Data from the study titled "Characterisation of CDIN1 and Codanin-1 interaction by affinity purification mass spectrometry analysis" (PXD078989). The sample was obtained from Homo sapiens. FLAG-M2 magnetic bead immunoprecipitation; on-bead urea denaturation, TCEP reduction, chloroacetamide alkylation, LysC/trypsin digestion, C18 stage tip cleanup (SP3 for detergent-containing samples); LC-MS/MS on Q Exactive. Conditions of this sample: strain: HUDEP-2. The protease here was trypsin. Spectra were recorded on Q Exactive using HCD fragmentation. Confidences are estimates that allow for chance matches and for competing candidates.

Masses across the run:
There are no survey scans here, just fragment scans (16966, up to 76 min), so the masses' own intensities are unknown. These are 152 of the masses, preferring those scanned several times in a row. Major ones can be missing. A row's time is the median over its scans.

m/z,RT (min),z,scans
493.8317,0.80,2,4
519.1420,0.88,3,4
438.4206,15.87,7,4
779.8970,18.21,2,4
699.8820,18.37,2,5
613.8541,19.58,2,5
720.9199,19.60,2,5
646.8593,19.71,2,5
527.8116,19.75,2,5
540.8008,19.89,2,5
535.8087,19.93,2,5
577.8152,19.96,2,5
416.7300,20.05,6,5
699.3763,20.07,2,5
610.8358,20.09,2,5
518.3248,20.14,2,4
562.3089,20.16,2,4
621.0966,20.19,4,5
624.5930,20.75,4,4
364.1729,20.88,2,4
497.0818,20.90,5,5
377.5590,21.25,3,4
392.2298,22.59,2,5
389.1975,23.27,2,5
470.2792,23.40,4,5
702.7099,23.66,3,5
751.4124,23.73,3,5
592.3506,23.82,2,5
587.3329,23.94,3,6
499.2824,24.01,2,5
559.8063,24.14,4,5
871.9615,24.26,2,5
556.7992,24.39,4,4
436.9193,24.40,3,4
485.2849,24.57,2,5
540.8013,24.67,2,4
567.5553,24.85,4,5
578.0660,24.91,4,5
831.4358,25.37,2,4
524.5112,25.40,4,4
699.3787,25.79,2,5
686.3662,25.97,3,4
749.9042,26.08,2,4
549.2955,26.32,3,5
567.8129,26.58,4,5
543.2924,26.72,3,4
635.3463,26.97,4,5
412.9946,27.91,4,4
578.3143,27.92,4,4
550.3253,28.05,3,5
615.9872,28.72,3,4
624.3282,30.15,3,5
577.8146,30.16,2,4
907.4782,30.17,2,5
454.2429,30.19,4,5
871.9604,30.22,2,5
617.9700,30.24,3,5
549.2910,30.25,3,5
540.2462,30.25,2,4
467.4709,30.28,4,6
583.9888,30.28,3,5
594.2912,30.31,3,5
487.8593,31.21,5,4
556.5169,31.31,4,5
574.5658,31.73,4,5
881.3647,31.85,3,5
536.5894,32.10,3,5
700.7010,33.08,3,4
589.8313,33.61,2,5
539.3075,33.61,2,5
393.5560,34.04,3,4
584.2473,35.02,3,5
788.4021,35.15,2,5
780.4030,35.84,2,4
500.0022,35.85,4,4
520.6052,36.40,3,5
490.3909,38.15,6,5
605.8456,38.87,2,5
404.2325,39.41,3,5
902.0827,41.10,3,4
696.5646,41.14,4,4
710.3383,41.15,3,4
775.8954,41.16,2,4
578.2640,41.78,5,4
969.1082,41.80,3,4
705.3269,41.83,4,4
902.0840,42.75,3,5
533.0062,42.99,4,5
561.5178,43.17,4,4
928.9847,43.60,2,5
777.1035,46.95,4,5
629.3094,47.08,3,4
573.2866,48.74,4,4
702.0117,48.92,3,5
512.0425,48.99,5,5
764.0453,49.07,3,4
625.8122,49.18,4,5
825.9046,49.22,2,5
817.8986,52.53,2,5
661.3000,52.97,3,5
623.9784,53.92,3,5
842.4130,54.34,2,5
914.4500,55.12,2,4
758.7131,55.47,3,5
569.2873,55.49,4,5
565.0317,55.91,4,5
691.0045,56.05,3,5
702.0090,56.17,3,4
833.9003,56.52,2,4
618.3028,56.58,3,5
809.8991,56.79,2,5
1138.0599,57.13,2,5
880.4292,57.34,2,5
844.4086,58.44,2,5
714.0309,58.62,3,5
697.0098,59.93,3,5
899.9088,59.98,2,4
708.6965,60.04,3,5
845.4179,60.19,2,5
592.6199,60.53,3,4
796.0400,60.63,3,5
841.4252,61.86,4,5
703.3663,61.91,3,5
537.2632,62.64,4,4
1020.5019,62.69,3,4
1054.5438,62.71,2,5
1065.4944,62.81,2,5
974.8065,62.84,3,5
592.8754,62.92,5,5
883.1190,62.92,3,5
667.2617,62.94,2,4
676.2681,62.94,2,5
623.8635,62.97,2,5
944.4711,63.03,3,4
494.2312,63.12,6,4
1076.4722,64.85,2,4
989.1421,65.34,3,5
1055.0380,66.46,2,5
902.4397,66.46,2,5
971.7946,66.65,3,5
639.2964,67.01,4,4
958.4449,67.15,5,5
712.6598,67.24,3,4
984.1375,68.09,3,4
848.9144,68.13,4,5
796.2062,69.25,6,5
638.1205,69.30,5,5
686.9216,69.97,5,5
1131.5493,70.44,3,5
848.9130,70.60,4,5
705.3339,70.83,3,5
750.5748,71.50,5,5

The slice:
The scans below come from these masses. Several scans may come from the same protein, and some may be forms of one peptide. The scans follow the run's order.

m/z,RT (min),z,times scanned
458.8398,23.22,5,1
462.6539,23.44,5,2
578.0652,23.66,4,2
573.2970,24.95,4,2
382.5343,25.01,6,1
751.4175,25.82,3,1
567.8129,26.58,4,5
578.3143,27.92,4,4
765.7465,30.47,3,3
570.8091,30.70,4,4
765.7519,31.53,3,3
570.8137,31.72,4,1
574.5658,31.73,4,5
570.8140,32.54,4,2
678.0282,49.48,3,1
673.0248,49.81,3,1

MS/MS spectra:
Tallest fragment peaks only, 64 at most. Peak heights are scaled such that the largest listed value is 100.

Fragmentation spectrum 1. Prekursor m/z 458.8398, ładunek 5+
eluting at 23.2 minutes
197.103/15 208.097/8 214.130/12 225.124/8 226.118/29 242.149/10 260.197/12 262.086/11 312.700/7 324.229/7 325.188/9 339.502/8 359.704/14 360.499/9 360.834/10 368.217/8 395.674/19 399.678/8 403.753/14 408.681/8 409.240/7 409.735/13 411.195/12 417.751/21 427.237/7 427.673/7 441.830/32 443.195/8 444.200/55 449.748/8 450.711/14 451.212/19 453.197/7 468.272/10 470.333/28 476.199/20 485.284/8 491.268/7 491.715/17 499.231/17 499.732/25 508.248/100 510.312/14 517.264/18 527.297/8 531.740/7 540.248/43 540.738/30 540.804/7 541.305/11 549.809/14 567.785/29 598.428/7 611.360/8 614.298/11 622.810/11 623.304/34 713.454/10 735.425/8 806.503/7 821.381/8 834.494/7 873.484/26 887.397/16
Matches:
1. GRPKAPQVYTIPPPKEQM(+15.99)AK + a calcium ion in place of two protons (+37.947 Da) (site open), probability 40%
2. other, probability 60%
Peak assignments:
| m/z | ion |
|---|---|
| 197.10 | b2-NH3 |
| 214.13 | b2 |
| 325.19 | int. PQV |
| 359.70 | b7-NH3(2+) |
| 360.50 | y9(3+) |
| 360.83 | y9(3+) 13C |
| 368.22 | b7(2+) |
| 409.24 | b8-NH3(2+) |
| 411.20 | y7-CH4SO(2+) |
| 417.75 | b8(2+) |
| 443.20 | y7(2+) |
| 491.72 | y8(2+) |
| 508.25 | y9-CH4SO(2+) |
| 510.31 | b5 |
| 531.74 | y9-NH3(2+) |
| 540.25 | y9(2+) |
| 540.80 | b10-H2O(2+) |
| 549.81 | b10(2+) |
| 735.43 | b7 |
| 806.50 | a8 |
| 821.38 | y7-CH4SO |
| 834.49 | b8 |

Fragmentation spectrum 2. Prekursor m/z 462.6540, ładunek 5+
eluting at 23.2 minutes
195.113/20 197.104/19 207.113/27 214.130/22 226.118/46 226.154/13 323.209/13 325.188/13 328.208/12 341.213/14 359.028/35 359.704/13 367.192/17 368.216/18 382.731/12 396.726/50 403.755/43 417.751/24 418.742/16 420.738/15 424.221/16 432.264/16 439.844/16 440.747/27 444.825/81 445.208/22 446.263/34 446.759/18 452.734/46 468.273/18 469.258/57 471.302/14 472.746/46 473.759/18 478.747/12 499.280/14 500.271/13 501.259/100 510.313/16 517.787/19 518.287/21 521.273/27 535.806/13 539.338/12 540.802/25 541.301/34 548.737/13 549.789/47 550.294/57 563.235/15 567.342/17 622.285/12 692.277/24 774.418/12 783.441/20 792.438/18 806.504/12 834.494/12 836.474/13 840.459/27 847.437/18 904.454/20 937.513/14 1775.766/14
Matches: none found

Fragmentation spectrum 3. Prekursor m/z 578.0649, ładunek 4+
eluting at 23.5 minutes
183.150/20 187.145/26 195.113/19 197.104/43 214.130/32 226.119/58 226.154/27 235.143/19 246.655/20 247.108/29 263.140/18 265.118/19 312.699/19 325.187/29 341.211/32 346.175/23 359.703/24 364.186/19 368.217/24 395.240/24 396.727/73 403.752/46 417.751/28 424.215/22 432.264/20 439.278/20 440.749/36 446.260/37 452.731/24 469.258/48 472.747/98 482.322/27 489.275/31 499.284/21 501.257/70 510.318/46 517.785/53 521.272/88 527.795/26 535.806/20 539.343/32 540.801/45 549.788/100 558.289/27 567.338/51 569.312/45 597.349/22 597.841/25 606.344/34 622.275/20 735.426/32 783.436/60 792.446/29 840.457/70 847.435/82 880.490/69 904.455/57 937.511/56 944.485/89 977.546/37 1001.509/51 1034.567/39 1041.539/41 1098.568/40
Matches:
1. GRPKAPQVYTIPPPK(+57.02)EQM(+15.99)AK, probability 60%
2. other, probability 40%
Peak assignments:
| m/z | ion |
|---|---|
| 197.10 | b2-NH3 |
| 214.13 | b2 |
| 246.66 | b5-H2O(2+) |
| 325.19 | int. PQV |
| 346.18 | int. VYT-H2O |
| 359.70 | b7-NH3(2+) |
| 364.19 | int. VYT |
| 368.22 | b7(2+) |
| 417.75 | b8(2+) |
| 439.28 | b4 |
| 452.73 | y7(2+) |
| 469.26 | y8-CH4SO(2+) |
| 482.32 | a5 |
| 499.28 | b9(2+) |
| 501.26 | y8(2+) |
| 510.32 | b5 |
| 517.79 | y9-CH4SO(2+) |
| 540.80 | b10-H2O(2+) |
| 549.79 | y9(2+) |
| 558.29 | y5-CH4SO |
| 597.35 | b11-H2O(2+) |
| 597.84 | b11-NH3(2+) |
| 606.34 | b11(2+) |
| 735.43 | b7 |
| 840.46 | y7-CH4SO |
| 904.46 | y7 |
| 937.51 | y8-CH4SO |
| 1001.51 | y8 |
| 1034.57 | y9-CH4SO |
| 1098.57 | y9 |

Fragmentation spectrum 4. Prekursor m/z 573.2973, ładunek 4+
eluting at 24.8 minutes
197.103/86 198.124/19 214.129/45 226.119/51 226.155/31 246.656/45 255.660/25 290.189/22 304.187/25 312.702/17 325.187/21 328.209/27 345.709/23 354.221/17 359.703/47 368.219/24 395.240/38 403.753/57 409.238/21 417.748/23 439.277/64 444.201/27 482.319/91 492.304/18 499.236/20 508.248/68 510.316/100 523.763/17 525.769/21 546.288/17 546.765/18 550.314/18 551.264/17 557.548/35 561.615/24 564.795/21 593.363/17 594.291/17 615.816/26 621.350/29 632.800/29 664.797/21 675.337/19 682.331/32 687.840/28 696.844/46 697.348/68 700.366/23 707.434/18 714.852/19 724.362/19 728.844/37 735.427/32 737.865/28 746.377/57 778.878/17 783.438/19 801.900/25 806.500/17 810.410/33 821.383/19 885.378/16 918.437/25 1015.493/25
Matches:
1. GRPKAPQVYTIPPPKEQM(+15.99)AK with a calcium ion in place of two protons (+37.947 Da); the site is not settled, probability 40%
2. other, probability 60%
Peak assignments:
| m/z | ion |
|---|---|
| 197.10 | b2-NH3 |
| 214.13 | b2 |
| 246.66 | b5-H2O(2+) |
| 255.66 | b5(2+) |
| 304.19 | b6(2+) |
| 325.19 | int. PQV |
| 359.70 | b7-NH3(2+) |
| 368.22 | b7(2+) |
| 409.24 | b8-NH3(2+) |
| 417.75 | b8(2+) |
| 439.28 | b4 |
| 482.32 | a5 |
| 492.30 | b5-H2O |
| 510.32 | b5 |
| 594.29 | y15(3+) |
| 696.84 | y12-CH4SO(2+) |
| 697.35 | y12-CH4SO(2+) 13C |
| 707.43 | a7 |
| 728.84 | y12(2+) |
| 735.43 | b7 |
| 821.38 | y7-CH4SO |
| 885.38 | y7 |
| 918.44 | y8-CH4SO |
| 1015.49 | y9-CH4SO |

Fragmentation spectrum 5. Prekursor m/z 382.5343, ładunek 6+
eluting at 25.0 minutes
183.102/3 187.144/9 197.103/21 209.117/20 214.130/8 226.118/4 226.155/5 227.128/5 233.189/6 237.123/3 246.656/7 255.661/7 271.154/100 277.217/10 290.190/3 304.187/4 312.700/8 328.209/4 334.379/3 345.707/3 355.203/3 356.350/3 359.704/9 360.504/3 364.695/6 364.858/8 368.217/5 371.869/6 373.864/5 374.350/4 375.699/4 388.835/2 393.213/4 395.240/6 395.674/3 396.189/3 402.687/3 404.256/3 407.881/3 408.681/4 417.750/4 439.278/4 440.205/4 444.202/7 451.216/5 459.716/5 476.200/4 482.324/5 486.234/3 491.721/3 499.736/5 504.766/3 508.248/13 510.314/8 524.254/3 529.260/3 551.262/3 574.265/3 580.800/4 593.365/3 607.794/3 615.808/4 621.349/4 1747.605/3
Matches:
1. GRPKAPQVYTIPPPKEQM(+15.99)AK plus a calcium ion in place of two protons (+37.947 Da), site not determined, probability 40%
2. other, probability 60%
Peak assignments:
| m/z | ion |
|---|---|
| 197.10 | b2-NH3 |
| 214.13 | b2 |
| 246.66 | b5-H2O(2+) |
| 255.66 | b5(2+) |
| 304.19 | b6(2+) |
| 359.70 | b7-NH3(2+) |
| 360.50 | y9(3+) |
| 368.22 | b7(2+) |
| 371.87 | prec-CH4SO(6+) |
| 417.75 | b8(2+) |
| 439.28 | b4 |
| 486.23 | y12(3+) |
| 491.72 | y8(2+) |
| 510.31 | b5 |

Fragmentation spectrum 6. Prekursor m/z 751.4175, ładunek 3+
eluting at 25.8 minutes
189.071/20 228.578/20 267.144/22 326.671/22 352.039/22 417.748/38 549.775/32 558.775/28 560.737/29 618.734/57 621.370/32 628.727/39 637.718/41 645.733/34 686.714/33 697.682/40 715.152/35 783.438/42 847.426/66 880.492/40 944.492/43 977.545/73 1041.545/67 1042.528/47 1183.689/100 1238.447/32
Matches:
1. GRPKAPQVYTIPPPKEQM(+15.99)AK, probability 40%
2. other, probability 60%
Peak assignments:
| m/z | ion |
|---|---|
| 417.75 | b8(2+) |
| 621.37 | int. PKAPQV |
| 847.43 | y7 |
| 880.49 | b16(2+) |
| 944.49 | y8 |
| 1041.55 | y9 |

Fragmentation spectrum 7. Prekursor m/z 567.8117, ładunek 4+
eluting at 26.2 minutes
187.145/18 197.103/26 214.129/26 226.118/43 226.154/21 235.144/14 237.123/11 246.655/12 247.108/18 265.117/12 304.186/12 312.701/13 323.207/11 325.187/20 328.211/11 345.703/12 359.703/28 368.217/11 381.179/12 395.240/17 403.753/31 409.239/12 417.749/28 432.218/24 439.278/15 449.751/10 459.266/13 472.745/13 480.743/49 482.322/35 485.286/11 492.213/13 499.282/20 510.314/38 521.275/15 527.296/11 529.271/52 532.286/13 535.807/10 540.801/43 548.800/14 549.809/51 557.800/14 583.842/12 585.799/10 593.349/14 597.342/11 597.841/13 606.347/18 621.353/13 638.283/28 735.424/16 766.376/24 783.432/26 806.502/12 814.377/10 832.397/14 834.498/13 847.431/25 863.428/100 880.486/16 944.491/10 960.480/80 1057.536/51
Matches:
1. GRPKAPQVYTIPPPKEQM(+31.99)AK, probability 90%
Peak assignments:
| m/z | ion |
|---|---|
| 197.10 | b2-NH3 |
| 214.13 | b2 |
| 226.12 | int. PQ |
| 226.15 | int. PK |
| 237.12 | int. YT-CO |
| 246.66 | b5-H2O(2+) |
| 247.11 | int. YT-H2O |
| 265.12 | int. YT |
| 304.19 | b6(2+) |
| 323.21 | int. PPK |
| 325.19 | int. PQV |
| 359.70 | b7-NH3(2+) |
| 368.22 | b7(2+) |
| 381.18 | y3 |
| 409.24 | b8-NH3(2+) |
| 417.75 | b8(2+) |
| 432.22 | y7(2+) |
| 439.28 | b4 |
| 480.74 | y8(2+) |
| 482.32 | a5 |
| 492.21 | y4-NH3 |
| 499.28 | b9(2+) |
| 510.31 | b5 |
| 529.27 | y9(2+) |
| 540.80 | b10-H2O(2+) |
| 549.81 | b10(2+) |
| 597.34 | b11-H2O(2+) |
| 597.84 | b11-H2O(2+) 13C |
| 606.35 | b11(2+) |
| 638.28 | y5 |
| 735.42 | b7 |
| 766.38 | y6 |
| 806.50 | a8 |
| 834.50 | b8 |
| 863.43 | y7 |
| 960.48 | y8 |
| 1057.54 | y9 |

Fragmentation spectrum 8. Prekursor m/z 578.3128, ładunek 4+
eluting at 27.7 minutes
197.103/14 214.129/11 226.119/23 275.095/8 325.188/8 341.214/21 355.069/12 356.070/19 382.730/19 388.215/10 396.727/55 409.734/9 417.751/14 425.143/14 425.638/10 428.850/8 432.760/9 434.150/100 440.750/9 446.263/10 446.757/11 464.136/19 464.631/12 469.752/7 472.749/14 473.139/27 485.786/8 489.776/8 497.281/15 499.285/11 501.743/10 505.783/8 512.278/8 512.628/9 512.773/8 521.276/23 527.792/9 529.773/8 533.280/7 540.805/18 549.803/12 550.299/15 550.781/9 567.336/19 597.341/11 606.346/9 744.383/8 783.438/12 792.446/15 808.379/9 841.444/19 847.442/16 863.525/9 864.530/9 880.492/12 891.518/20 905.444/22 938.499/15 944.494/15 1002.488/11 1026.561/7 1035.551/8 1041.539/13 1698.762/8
Matches:
1. GRPKAPQVYTIPPPK(+58.01)EQM(+15.99)AK, probability 15%
2. GRPKAPQVYTIPPPKEQM(+15.99)AK(+58.01), probability 10%
3. GRPK(+58.01)APQVYTIPPPKEQM(+15.99)AK, probability 5%
4. other, probability 70%
Peak assignments, assuming the first:
| m/z | ion |
|---|---|
| 197.10 | b2-NH3 |
| 214.13 | b2 |
| 417.75 | b8(2+) |
| 469.75 | y8-CH4SO(2+) |
| 499.29 | b9(2+) |
| 501.74 | y8(2+) |
| 540.81 | b10-H2O(2+) |
| 549.80 | b10(2+) |
| 597.34 | b11-H2O(2+) |
| 606.35 | b11(2+) |
| 744.38 | y6-CH4SO |
| 808.38 | y6 |
| 905.44 | y7 |
| 1002.49 | y8 |

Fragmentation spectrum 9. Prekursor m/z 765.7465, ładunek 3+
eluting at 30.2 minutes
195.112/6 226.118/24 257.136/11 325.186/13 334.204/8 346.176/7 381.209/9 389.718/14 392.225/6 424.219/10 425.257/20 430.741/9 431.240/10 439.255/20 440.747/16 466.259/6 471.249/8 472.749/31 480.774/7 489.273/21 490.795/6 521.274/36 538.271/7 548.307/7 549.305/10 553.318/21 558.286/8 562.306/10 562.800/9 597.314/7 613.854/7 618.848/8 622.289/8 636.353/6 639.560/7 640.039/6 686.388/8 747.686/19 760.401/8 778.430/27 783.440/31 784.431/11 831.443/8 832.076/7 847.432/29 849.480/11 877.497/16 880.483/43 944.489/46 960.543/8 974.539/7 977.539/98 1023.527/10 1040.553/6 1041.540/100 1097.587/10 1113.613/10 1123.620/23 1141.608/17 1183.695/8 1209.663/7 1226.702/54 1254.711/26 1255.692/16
Matches:
1. (+43.01)-GRPKAPQVYTIPPPKEQM(+15.99)AK, probability 60%
2. GRPK(+43.01)APQVYTIPPPKEQM(+15.99)AK, probability 20%
3. other, probability 20%
Peak assignments, assuming the first:
| m/z | ion |
|---|---|
| 195.11 | int. PP |
| 226.12 | int. PQ |
| 257.14 | b2 |
| 325.19 | int. PQV |
| 381.21 | b7-NH3(2+) |
| 389.72 | b7(2+) |
| 424.22 | y7(2+) |
| 430.74 | b8-NH3(2+) |
| 431.24 | b8-NH3(2+) 13C |
| 439.26 | b8(2+) |
| 440.75 | y8-CH4SO(2+) |
| 472.75 | y8(2+) |
| 489.27 | y9-CH4SO(2+) |
| 521.27 | y9(2+) |
| 549.31 | int. PPPKE |
| 553.32 | b5 |
| 558.29 | y5-CH4SO |
| 562.31 | b10-H2O(2+) |
| 562.80 | b10-NH3(2+) |
| 618.85 | b11-H2O(2+) |
| 622.29 | y5 |
| 778.43 | b7 |
| 783.44 | y7-CH4SO |
| 847.43 | y7 |
| 877.50 | b8 |
| 880.48 | y8-CH4SO |
| 944.49 | y8 |
| 977.54 | y9-CH4SO |
| 1023.53 | b9-NH3 |
| 1040.55 | b9 |
| 1041.54 | y9 |
| 1113.61 | a10 |
| 1141.61 | b10 |
| 1226.70 | a11 |
| 1254.71 | b11 |

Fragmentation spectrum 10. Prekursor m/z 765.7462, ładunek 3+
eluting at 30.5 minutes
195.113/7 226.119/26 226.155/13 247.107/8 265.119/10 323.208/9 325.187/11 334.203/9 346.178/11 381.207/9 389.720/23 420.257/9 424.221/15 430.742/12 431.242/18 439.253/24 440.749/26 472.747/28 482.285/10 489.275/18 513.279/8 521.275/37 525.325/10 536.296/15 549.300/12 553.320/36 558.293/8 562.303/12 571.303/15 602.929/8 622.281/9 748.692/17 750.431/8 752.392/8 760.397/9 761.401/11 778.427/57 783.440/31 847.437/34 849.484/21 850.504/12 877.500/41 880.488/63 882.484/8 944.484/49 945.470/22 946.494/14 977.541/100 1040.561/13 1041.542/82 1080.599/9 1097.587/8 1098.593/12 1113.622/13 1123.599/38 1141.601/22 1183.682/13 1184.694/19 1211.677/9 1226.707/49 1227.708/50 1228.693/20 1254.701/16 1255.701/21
Matches:
1. GRPK(+43.01)APQVYTIPPPKEQM(+15.99)AK, probability 65%
2. (+43.01)-GRPKAPQVYTIPPPKEQM(+15.99)AK, probability 25%
Peak assignments, assuming the first:
| m/z | ion |
|---|---|
| 195.11 | int. PP |
| 226.12 | int. PQ |
| 226.16 | int. PK |
| 247.11 | int. YT-H2O |
| 265.12 | int. YT |
| 323.21 | int. PPK |
| 325.19 | int. PQV |
| 381.21 | b7-NH3(2+) |
| 389.72 | b7(2+) |
| 420.26 | int. PPPK |
| 424.22 | y7(2+) |
| 430.74 | b8-NH3(2+) |
| 439.25 | b8(2+) |
| 440.75 | y8-CH4SO(2+) |
| 472.75 | y8(2+) |
| 482.29 | b4 |
| 489.28 | y9-CH4SO(2+) |
| 521.28 | y9(2+) |
| 525.33 | a5 |
| 536.30 | b5-NH3 |
| 549.30 | int. PPPKE |
| 553.32 | b5 |
| 562.30 | b10-H2O(2+) |
| 571.30 | b10(2+) |
| 622.28 | y5 |
| 750.43 | a7 |
| 761.40 | b7-NH3 |
| 778.43 | b7 |
| 783.44 | y7-CH4SO |
| 847.44 | y7 |
| 877.50 | b8 |
| 880.49 | y8-CH4SO |
| 944.48 | y8 |
| 977.54 | y9-CH4SO |
| 1040.56 | b9 |
| 1041.54 | y9 |
| 1113.62 | a10 |
| 1123.60 | b10-H2O |
| 1141.60 | b10 |
| 1226.71 | a11 |
| 1227.71 | a11 13C |
| 1254.70 | b11 |
| 1255.70 | b11 13C |

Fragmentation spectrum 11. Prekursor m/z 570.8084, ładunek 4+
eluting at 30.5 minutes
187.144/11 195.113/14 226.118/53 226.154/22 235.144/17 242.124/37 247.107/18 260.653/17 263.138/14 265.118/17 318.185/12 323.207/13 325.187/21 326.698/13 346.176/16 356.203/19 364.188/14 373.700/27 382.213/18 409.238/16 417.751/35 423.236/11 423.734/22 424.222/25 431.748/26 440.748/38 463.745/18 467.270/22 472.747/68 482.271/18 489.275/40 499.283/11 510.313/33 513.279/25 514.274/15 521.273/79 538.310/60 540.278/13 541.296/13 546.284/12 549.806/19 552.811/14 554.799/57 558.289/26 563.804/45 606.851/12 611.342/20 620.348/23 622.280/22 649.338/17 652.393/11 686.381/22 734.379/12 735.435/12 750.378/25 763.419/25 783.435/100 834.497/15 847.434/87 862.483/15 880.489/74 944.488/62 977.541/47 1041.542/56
Matches:
1. (+27.99)-GRPKAPQVYTIPPPKEQM(+15.99)AK, probability 80%
2. other, probability 20%
Peak assignments:
| m/z | ion |
|---|---|
| 195.11 | int. PP |
| 226.12 | int. PQ |
| 226.15 | int. PK |
| 235.14 | int. VY-CO |
| 242.12 | b2 |
| 247.11 | int. YT-H2O |
| 260.65 | b5-H2O(2+) |
| 263.14 | int. VY |
| 265.12 | int. YT |
| 318.19 | b6(2+) |
| 323.21 | int. PPK |
| 325.19 | int. PQV |
| 346.18 | int. VYT-H2O |
| 364.19 | int. VYT |
| 373.70 | b7-NH3(2+) |
| 382.21 | b7(2+) |
| 423.24 | b8-NH3(2+) |
| 424.22 | y7(2+) |
| 431.75 | b8(2+) |
| 440.75 | y8-CH4SO(2+) |
| 463.75 | y8-H2O(2+) |
| 467.27 | b4 |
| 472.75 | y8(2+) |
| 489.28 | y9-CH4SO(2+) |
| 510.31 | a5 |
| 513.28 | b9(2+) |
| 521.27 | y9(2+) |
| 538.31 | b5 |
| 554.80 | b10-H2O(2+) |
| 558.29 | y5-CH4SO |
| 563.80 | b10(2+) |
| 611.34 | b11-H2O(2+) |
| 620.35 | b11(2+) |
| 622.28 | y5 |
| 686.38 | y6-CH4SO |
| 750.38 | y6 |
| 763.42 | b7 |
| 783.44 | y7-CH4SO |
| 834.50 | a8 |
| 847.43 | y7 |
| 862.48 | b8 |
| 880.49 | y8-CH4SO |
| 944.49 | y8 |
| 977.54 | y9-CH4SO |
| 1041.54 | y9 |

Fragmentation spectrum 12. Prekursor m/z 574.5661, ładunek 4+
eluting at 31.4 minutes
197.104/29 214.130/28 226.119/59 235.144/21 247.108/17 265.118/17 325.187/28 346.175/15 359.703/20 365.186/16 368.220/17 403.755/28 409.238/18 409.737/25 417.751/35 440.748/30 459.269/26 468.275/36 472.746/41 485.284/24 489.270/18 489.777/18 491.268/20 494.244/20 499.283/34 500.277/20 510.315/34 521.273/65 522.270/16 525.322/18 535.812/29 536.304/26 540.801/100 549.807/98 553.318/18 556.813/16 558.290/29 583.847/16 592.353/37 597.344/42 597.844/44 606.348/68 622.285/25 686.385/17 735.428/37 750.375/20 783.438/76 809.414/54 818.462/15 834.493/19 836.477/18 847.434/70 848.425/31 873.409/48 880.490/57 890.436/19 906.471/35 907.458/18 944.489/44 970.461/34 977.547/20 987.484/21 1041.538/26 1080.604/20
Matches: no reliable match

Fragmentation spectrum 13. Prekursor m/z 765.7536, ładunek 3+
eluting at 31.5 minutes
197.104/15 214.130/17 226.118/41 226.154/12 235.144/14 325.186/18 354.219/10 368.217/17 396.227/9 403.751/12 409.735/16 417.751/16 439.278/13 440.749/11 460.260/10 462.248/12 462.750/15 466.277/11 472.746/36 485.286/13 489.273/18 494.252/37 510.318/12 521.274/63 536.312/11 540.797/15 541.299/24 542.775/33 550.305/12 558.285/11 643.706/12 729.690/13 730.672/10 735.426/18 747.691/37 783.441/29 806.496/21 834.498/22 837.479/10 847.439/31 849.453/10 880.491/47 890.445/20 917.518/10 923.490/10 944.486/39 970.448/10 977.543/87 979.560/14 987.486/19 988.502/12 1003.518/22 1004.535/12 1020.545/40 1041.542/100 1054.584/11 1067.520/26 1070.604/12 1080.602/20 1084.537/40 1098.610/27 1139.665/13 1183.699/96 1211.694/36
Against scan 7, the neutral mass is about 27.02 Da heavier. The peaks in common include scan 7's b2, b4, b5, b7, b7(2+), b8 and b8(2+). Shifted by that mass, divided by the ion's charge: that scan's y7 to 890.45, y8 to 987.49, y8(2+) to 494.25, y9 to 1084.54, y9(2+) to 542.78.
Matches:
1. GRPKAPQVYTIPPPK(+43.01)EQM(+15.99)AK, probability 65%
2. GRPKAPQVYTIPPPKEQM(+15.99)AK(+43.01), probability 15%
3. other, probability 20%
Peak assignments, assuming the first:
| m/z | ion |
|---|---|
| 197.10 | b2-NH3 |
| 214.13 | b2 |
| 325.19 | int. PQV |
| 368.22 | b7(2+) |
| 396.23 | int. APQV |
| 417.75 | b8(2+) |
| 439.28 | b4 |
| 462.25 | y8-CH4SO(2+) |
| 494.25 | y8(2+) |
| 510.32 | b5 |
| 540.80 | b10-H2O(2+) |
| 541.30 | b10-NH3(2+) |
| 542.78 | y9(2+) |
| 558.29 | y5-CH4SO |
| 735.43 | b7 |
| 806.50 | a8 |
| 834.50 | b8 |
| 837.48 | b15(2+) |
| 890.45 | y7 |
| 923.49 | y8-CH4SO |
| 970.45 | y8-NH3 |
| 979.56 | b9-H2O |
| 987.49 | y8 |
| 1020.55 | y9-CH4SO |
| 1041.54 | y18(2+) |
| 1067.52 | y9-NH3 |
| 1070.60 | a10 |
| 1080.60 | b10-H2O |
| 1084.54 | y9 |
| 1098.61 | b10 |
| 1183.70 | a11 |
| 1211.69 | b11 |

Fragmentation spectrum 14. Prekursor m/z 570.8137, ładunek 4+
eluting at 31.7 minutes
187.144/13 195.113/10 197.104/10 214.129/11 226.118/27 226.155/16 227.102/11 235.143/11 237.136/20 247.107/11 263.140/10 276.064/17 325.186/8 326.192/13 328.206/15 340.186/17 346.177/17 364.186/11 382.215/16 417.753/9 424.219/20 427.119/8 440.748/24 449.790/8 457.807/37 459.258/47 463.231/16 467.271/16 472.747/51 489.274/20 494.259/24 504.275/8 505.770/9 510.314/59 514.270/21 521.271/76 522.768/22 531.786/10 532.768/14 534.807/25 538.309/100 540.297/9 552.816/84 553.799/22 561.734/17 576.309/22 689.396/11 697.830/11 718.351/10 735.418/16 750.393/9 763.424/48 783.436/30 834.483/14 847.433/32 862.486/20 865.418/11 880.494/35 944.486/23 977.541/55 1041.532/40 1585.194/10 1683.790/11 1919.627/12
Matches:
1. GRPK(+27.99)APQVYTIPPPKEQM(+15.99)AK, probability 40%
2. other, probability 60%
Peak assignments:
| m/z | ion |
|---|---|
| 197.10 | b2-NH3 |
| 214.13 | b2 |
| 325.19 | int. PK(+27.99)A |
| 346.18 | int. VYT-H2O |
| 364.19 | int. VYT |
| 382.22 | b7(2+) |
| 424.22 | y7(2+) |
| 440.75 | y8-CH4SO(2+) |
| 467.27 | b4 |
| 472.75 | y8(2+) |
| 489.27 | y9-CH4SO(2+) |
| 504.28 | b9-H2O(2+) |
| 510.31 | a5 |
| 521.27 | y9(2+) |
| 538.31 | b5 |
| 763.42 | b7 |
| 783.44 | y7-CH4SO |
| 847.43 | y7 |
| 862.49 | b8 |
| 880.49 | y8-CH4SO |
| 944.49 | y8 |
| 977.54 | y9-CH4SO |
| 1041.53 | y9 |

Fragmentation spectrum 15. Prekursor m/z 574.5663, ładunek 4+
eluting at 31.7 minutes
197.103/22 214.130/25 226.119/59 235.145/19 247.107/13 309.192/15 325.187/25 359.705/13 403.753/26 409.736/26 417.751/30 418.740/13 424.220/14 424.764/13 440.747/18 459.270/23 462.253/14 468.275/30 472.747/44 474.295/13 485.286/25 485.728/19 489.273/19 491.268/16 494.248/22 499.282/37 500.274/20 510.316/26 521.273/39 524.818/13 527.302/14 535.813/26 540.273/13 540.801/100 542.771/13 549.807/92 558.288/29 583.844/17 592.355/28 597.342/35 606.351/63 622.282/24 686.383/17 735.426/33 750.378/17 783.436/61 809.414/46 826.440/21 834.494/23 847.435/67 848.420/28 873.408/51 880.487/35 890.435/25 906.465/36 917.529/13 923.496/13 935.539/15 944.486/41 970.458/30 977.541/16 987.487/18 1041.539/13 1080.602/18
Matches: no confident match

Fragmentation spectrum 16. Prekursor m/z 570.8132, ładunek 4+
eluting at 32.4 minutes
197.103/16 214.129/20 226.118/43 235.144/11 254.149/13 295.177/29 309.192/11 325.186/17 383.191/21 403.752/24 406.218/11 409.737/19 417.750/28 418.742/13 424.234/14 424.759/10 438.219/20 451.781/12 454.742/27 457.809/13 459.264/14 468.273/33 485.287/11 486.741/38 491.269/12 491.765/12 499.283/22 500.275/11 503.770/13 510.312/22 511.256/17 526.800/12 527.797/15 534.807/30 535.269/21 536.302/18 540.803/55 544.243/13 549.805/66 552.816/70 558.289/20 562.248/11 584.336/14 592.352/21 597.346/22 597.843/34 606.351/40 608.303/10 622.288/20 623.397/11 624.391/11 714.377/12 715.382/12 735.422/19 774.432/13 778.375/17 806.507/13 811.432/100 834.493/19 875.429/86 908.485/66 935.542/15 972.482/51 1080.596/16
Compared with scan 7, the neutral mass is about 12.01 Da heavier. Recurring here: that scan's b2, b5, b7, b8, b8(2+), b9(2+), b10(2+) and b11(2+). Shifted by that mass, divided by the ion's charge: scan 7's y6 to 778.38, y7 to 875.43, y7(2+) to 438.22, y8 to 972.48, y8(2+) to 486.74.
Matches:
1. GRPKAPQVYTIPPPK(+27.99)EQM(+15.99)AK, probability 90%
Peak assignments:
| m/z | ion |
|---|---|
| 197.10 | b2-NH3 |
| 214.13 | b2 |
| 226.12 | int. PQ |
| 254.15 | int. PK(+27.99) |
| 295.18 | b6-H2O(2+) |
| 325.19 | int. PQV |
| 383.19 | int. PK(+27.99)E |
| 406.22 | y7-CH4SO(2+) |
| 417.75 | b8(2+) |
| 438.22 | y7(2+) |
| 454.74 | y8-CH4SO(2+) |
| 486.74 | y8(2+) |
| 499.28 | b9(2+) |
| 510.31 | b5 |
| 535.27 | y9(2+) |
| 540.80 | b10-H2O(2+) |
| 549.81 | b10(2+) |
| 558.29 | y5-CH4SO |
| 597.35 | b11-H2O(2+) |
| 606.35 | b11(2+) |
| 608.30 | int. PPK(+27.99)EQ |
| 622.29 | y5 |
| 714.38 | y6-CH4SO |
| 735.42 | b7 |
| 778.38 | y6 |
| 811.43 | y7-CH4SO |
| 834.49 | b8 |
| 875.43 | y7 |
| 908.49 | y8-CH4SO |
| 972.48 | y8 |
| 1080.60 | b10-H2O |

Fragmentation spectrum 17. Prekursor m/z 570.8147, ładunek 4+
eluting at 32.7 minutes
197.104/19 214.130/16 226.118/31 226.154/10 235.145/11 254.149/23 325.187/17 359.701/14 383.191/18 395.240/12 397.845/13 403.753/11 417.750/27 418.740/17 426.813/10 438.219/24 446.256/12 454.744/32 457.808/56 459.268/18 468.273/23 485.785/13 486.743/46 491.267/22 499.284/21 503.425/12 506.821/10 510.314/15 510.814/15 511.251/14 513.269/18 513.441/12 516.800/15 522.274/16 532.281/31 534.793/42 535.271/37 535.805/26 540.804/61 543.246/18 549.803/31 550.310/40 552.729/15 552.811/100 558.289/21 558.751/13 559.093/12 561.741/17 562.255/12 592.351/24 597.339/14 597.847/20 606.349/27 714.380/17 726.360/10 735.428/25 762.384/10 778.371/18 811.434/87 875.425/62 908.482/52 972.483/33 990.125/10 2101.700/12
Same precursor as scan 16 and at about the same time. Recurring here: scan 16's b10(2+), b11(2+), y6, y7, y7(2+), y8, y8(2+) and y9(2+).
Matches:
1. GRPKAPQVYTIPPPK(+27.99)EQM(+15.99)AK, probability 60%
2. GRPKAPQVYTIPPPKEQM(+15.99)AK(+27.99), probability 25%
3. other, probability 15%
Peak assignments, assuming the first:
| m/z | ion |
|---|---|
| 197.10 | b2-NH3 |
| 214.13 | b2 |
| 325.19 | int. PQV |
| 359.70 | b7-NH3(2+) |
| 383.19 | int. PK(+27.99)E |
| 417.75 | b8(2+) |
| 438.22 | y7(2+) |
| 454.74 | y8-CH4SO(2+) |
| 486.74 | y8(2+) |
| 499.28 | b9(2+) |
| 510.31 | b5 |
| 511.25 | int. PK(+27.99)EQ |
| 535.27 | y9(2+) |
| 540.80 | b10-H2O(2+) |
| 549.80 | b10(2+) |
| 550.31 | b10(2+) 13C |
| 558.29 | y5-CH4SO |
| 597.34 | b11-H2O(2+) |
| 606.35 | b11(2+) |
| 714.38 | y6-CH4SO |
| 735.43 | b7 |
| 778.37 | y6 |
| 811.43 | y7-CH4SO |
| 875.43 | y7 |
| 908.48 | y8-CH4SO |
| 972.48 | y8 |

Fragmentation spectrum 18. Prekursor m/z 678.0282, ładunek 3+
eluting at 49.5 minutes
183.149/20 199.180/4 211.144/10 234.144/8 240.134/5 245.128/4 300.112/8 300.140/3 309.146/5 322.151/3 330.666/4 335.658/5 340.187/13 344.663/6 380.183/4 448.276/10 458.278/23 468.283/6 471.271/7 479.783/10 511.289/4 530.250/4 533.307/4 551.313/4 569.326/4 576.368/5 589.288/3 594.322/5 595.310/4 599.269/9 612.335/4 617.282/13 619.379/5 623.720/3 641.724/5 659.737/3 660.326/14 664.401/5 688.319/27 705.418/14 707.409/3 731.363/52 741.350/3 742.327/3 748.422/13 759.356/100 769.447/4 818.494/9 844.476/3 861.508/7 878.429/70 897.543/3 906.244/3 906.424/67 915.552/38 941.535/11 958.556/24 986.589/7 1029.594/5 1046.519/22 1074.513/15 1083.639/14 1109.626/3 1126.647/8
Matches:
1. C(+57.02)RVNSAAFPAPIEK(+43.01)TISK, probability 90%
Peak assignments:
| m/z | ion |
|---|---|
| 183.15 | int. PI-CO |
| 211.14 | int. PI |
| 234.14 | y2 |
| 245.13 | int. FP |
| 300.11 | b2-NH3 |
| 300.14 | b5-H2O(2+) |
| 309.15 | b5(2+) |
| 335.66 | b6-H2O(2+) |
| 340.19 | int. PIE |
| 344.66 | b6(2+) |
| 380.18 | b7(2+) |
| 448.28 | y4 |
| 471.27 | y8-NH3(2+) |
| 479.78 | y8(2+) |
| 511.29 | int. PIEK(+43.01) |
| 530.25 | b4 |
| 589.29 | a5 |
| 599.27 | b5-H2O |
| 612.34 | int. PIEK(+43.01)T |
| 617.28 | b5 |
| 619.38 | y5 |
| 660.33 | a6 |
| 688.32 | b6 |
| 731.36 | a7 |
| 741.35 | b7-H2O |
| 742.33 | b7-NH3 |
| 748.42 | y6 |
| 759.36 | b7 |
| 844.48 | y7-NH3 |
| 861.51 | y7 |
| 878.43 | a8 |
| 906.42 | b8 |
| 941.54 | y8-NH3 |
| 958.56 | y8 |
| 1029.59 | y9 |
| 1046.52 | a10 |
| 1074.51 | b10 |
| 1109.63 | y10-NH3 |
| 1126.65 | y10 |

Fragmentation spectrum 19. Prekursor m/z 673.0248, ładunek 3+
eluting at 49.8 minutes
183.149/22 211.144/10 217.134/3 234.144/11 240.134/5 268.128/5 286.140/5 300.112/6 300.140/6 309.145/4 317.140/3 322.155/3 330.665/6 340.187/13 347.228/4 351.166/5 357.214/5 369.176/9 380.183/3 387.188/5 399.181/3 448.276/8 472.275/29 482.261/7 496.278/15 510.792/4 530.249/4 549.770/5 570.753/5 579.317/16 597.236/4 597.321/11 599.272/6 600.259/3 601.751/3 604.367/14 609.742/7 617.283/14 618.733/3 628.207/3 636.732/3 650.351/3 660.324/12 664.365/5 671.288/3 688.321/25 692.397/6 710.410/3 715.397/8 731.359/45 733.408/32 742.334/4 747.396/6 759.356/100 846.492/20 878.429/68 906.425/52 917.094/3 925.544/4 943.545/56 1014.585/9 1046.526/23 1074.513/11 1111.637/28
Compared with scan 18, the neutral mass is about 15.01 Da lighter. Recurring here: that scan's b5(2+), b6, b7, b7(2+), b8, b10, y2 and y4. Moved by the same mass, divided by the ion's charge: that scan's y5 to 604.37, y6 to 733.41, y7 to 846.49, y8 to 943.55, y8(2+) to 472.28.
Matches:
1. C(+57.02)RVNSAAFPAPIEK(+27.99)TISK, probability 90%
Peak assignments:
| m/z | ion |
|---|---|
| 183.15 | int. PI-CO |
| 211.14 | int. PI |
| 234.14 | y2 |
| 268.13 | int. EK(+27.99)-H2O |
| 286.14 | int. EK(+27.99) |
| 300.11 | b2-NH3 |
| 300.14 | b5-H2O(2+) |
| 309.15 | b5(2+) |
| 317.14 | b2 |
| 340.19 | int. PIE |
| 347.23 | y3 |
| 369.18 | int. EK(+27.99)T-H2O |
| 380.18 | b7(2+) |
| 387.19 | int. EK(+27.99)T |
| 399.18 | b3-NH3 |
| 448.28 | y4 |
| 472.28 | y8(2+) |
| 496.28 | int. PIEK(+27.99) |
| 530.25 | b4 |
| 597.32 | int. PIEK(+27.99)T |
| 599.27 | b5-H2O |
| 600.26 | b5-NH3 |
| 604.37 | y5 |
| 617.28 | b5 |
| 660.32 | a6 |
| 664.37 | int. PAPIEK(+27.99) |
| 671.29 | b6-NH3 |
| 688.32 | b6 |
| 710.41 | int. PIEK(+27.99)TI |
| 715.40 | y6-H2O |
| 731.36 | a7 |
| 733.41 | y6 |
| 742.33 | b7-NH3 |
| 759.36 | b7 |
| 846.49 | y7 |
| 878.43 | a8 |
| 906.43 | b8 |
| 943.55 | y8 |
| 1014.59 | y9 |
| 1046.53 | a10 |
| 1074.51 | b10 |
| 1111.64 | y10 |

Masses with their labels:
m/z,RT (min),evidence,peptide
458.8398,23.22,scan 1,GRPKAPQVYTIPPPKEQM(+15.99)AK with a calcium ion in place of two protons (+37.947 Da) (unlocalised) (only a guess)
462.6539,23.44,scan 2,unassigned
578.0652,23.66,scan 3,GRPKAPQVYTIPPPK(+57.02)EQM(+15.99)AK (uncertain)
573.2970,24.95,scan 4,GRPKAPQVYTIPPPKEQM(+15.99)AK + a calcium ion in place of two protons (+37.947 Da) (site open) (only a guess)
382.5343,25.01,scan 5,GRPKAPQVYTIPPPKEQM(+15.99)AK + a calcium ion in place of two protons (+37.947 Da) (site open) (only a guess)
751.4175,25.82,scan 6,GRPKAPQVYTIPPPKEQM(+15.99)AK (only a guess)
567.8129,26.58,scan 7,GRPKAPQVYTIPPPKEQM(+31.99)AK
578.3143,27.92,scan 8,GRPKAPQVYTIPPPK(+58.01)EQM(+15.99)AK (only a guess)
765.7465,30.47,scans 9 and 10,GRPK(+43.01)APQVYTIPPPKEQM(+15.99)AK (site uncertain)
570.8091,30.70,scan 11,(+27.99)-GRPKAPQVYTIPPPKEQM(+15.99)AK (uncertain)
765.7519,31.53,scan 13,GRPKAPQVYTIPPPK(+43.01)EQM(+15.99)AK (site uncertain)
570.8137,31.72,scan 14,GRPK(+27.99)APQVYTIPPPKEQM(+15.99)AK (only a guess)
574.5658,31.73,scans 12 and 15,unassigned
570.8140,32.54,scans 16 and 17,GRPKAPQVYTIPPPK(+27.99)EQM(+15.99)AK
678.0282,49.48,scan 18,C(+57.02)RVNSAAFPAPIEK(+43.01)TISK
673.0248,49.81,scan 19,C(+57.02)RVNSAAFPAPIEK(+27.99)TISK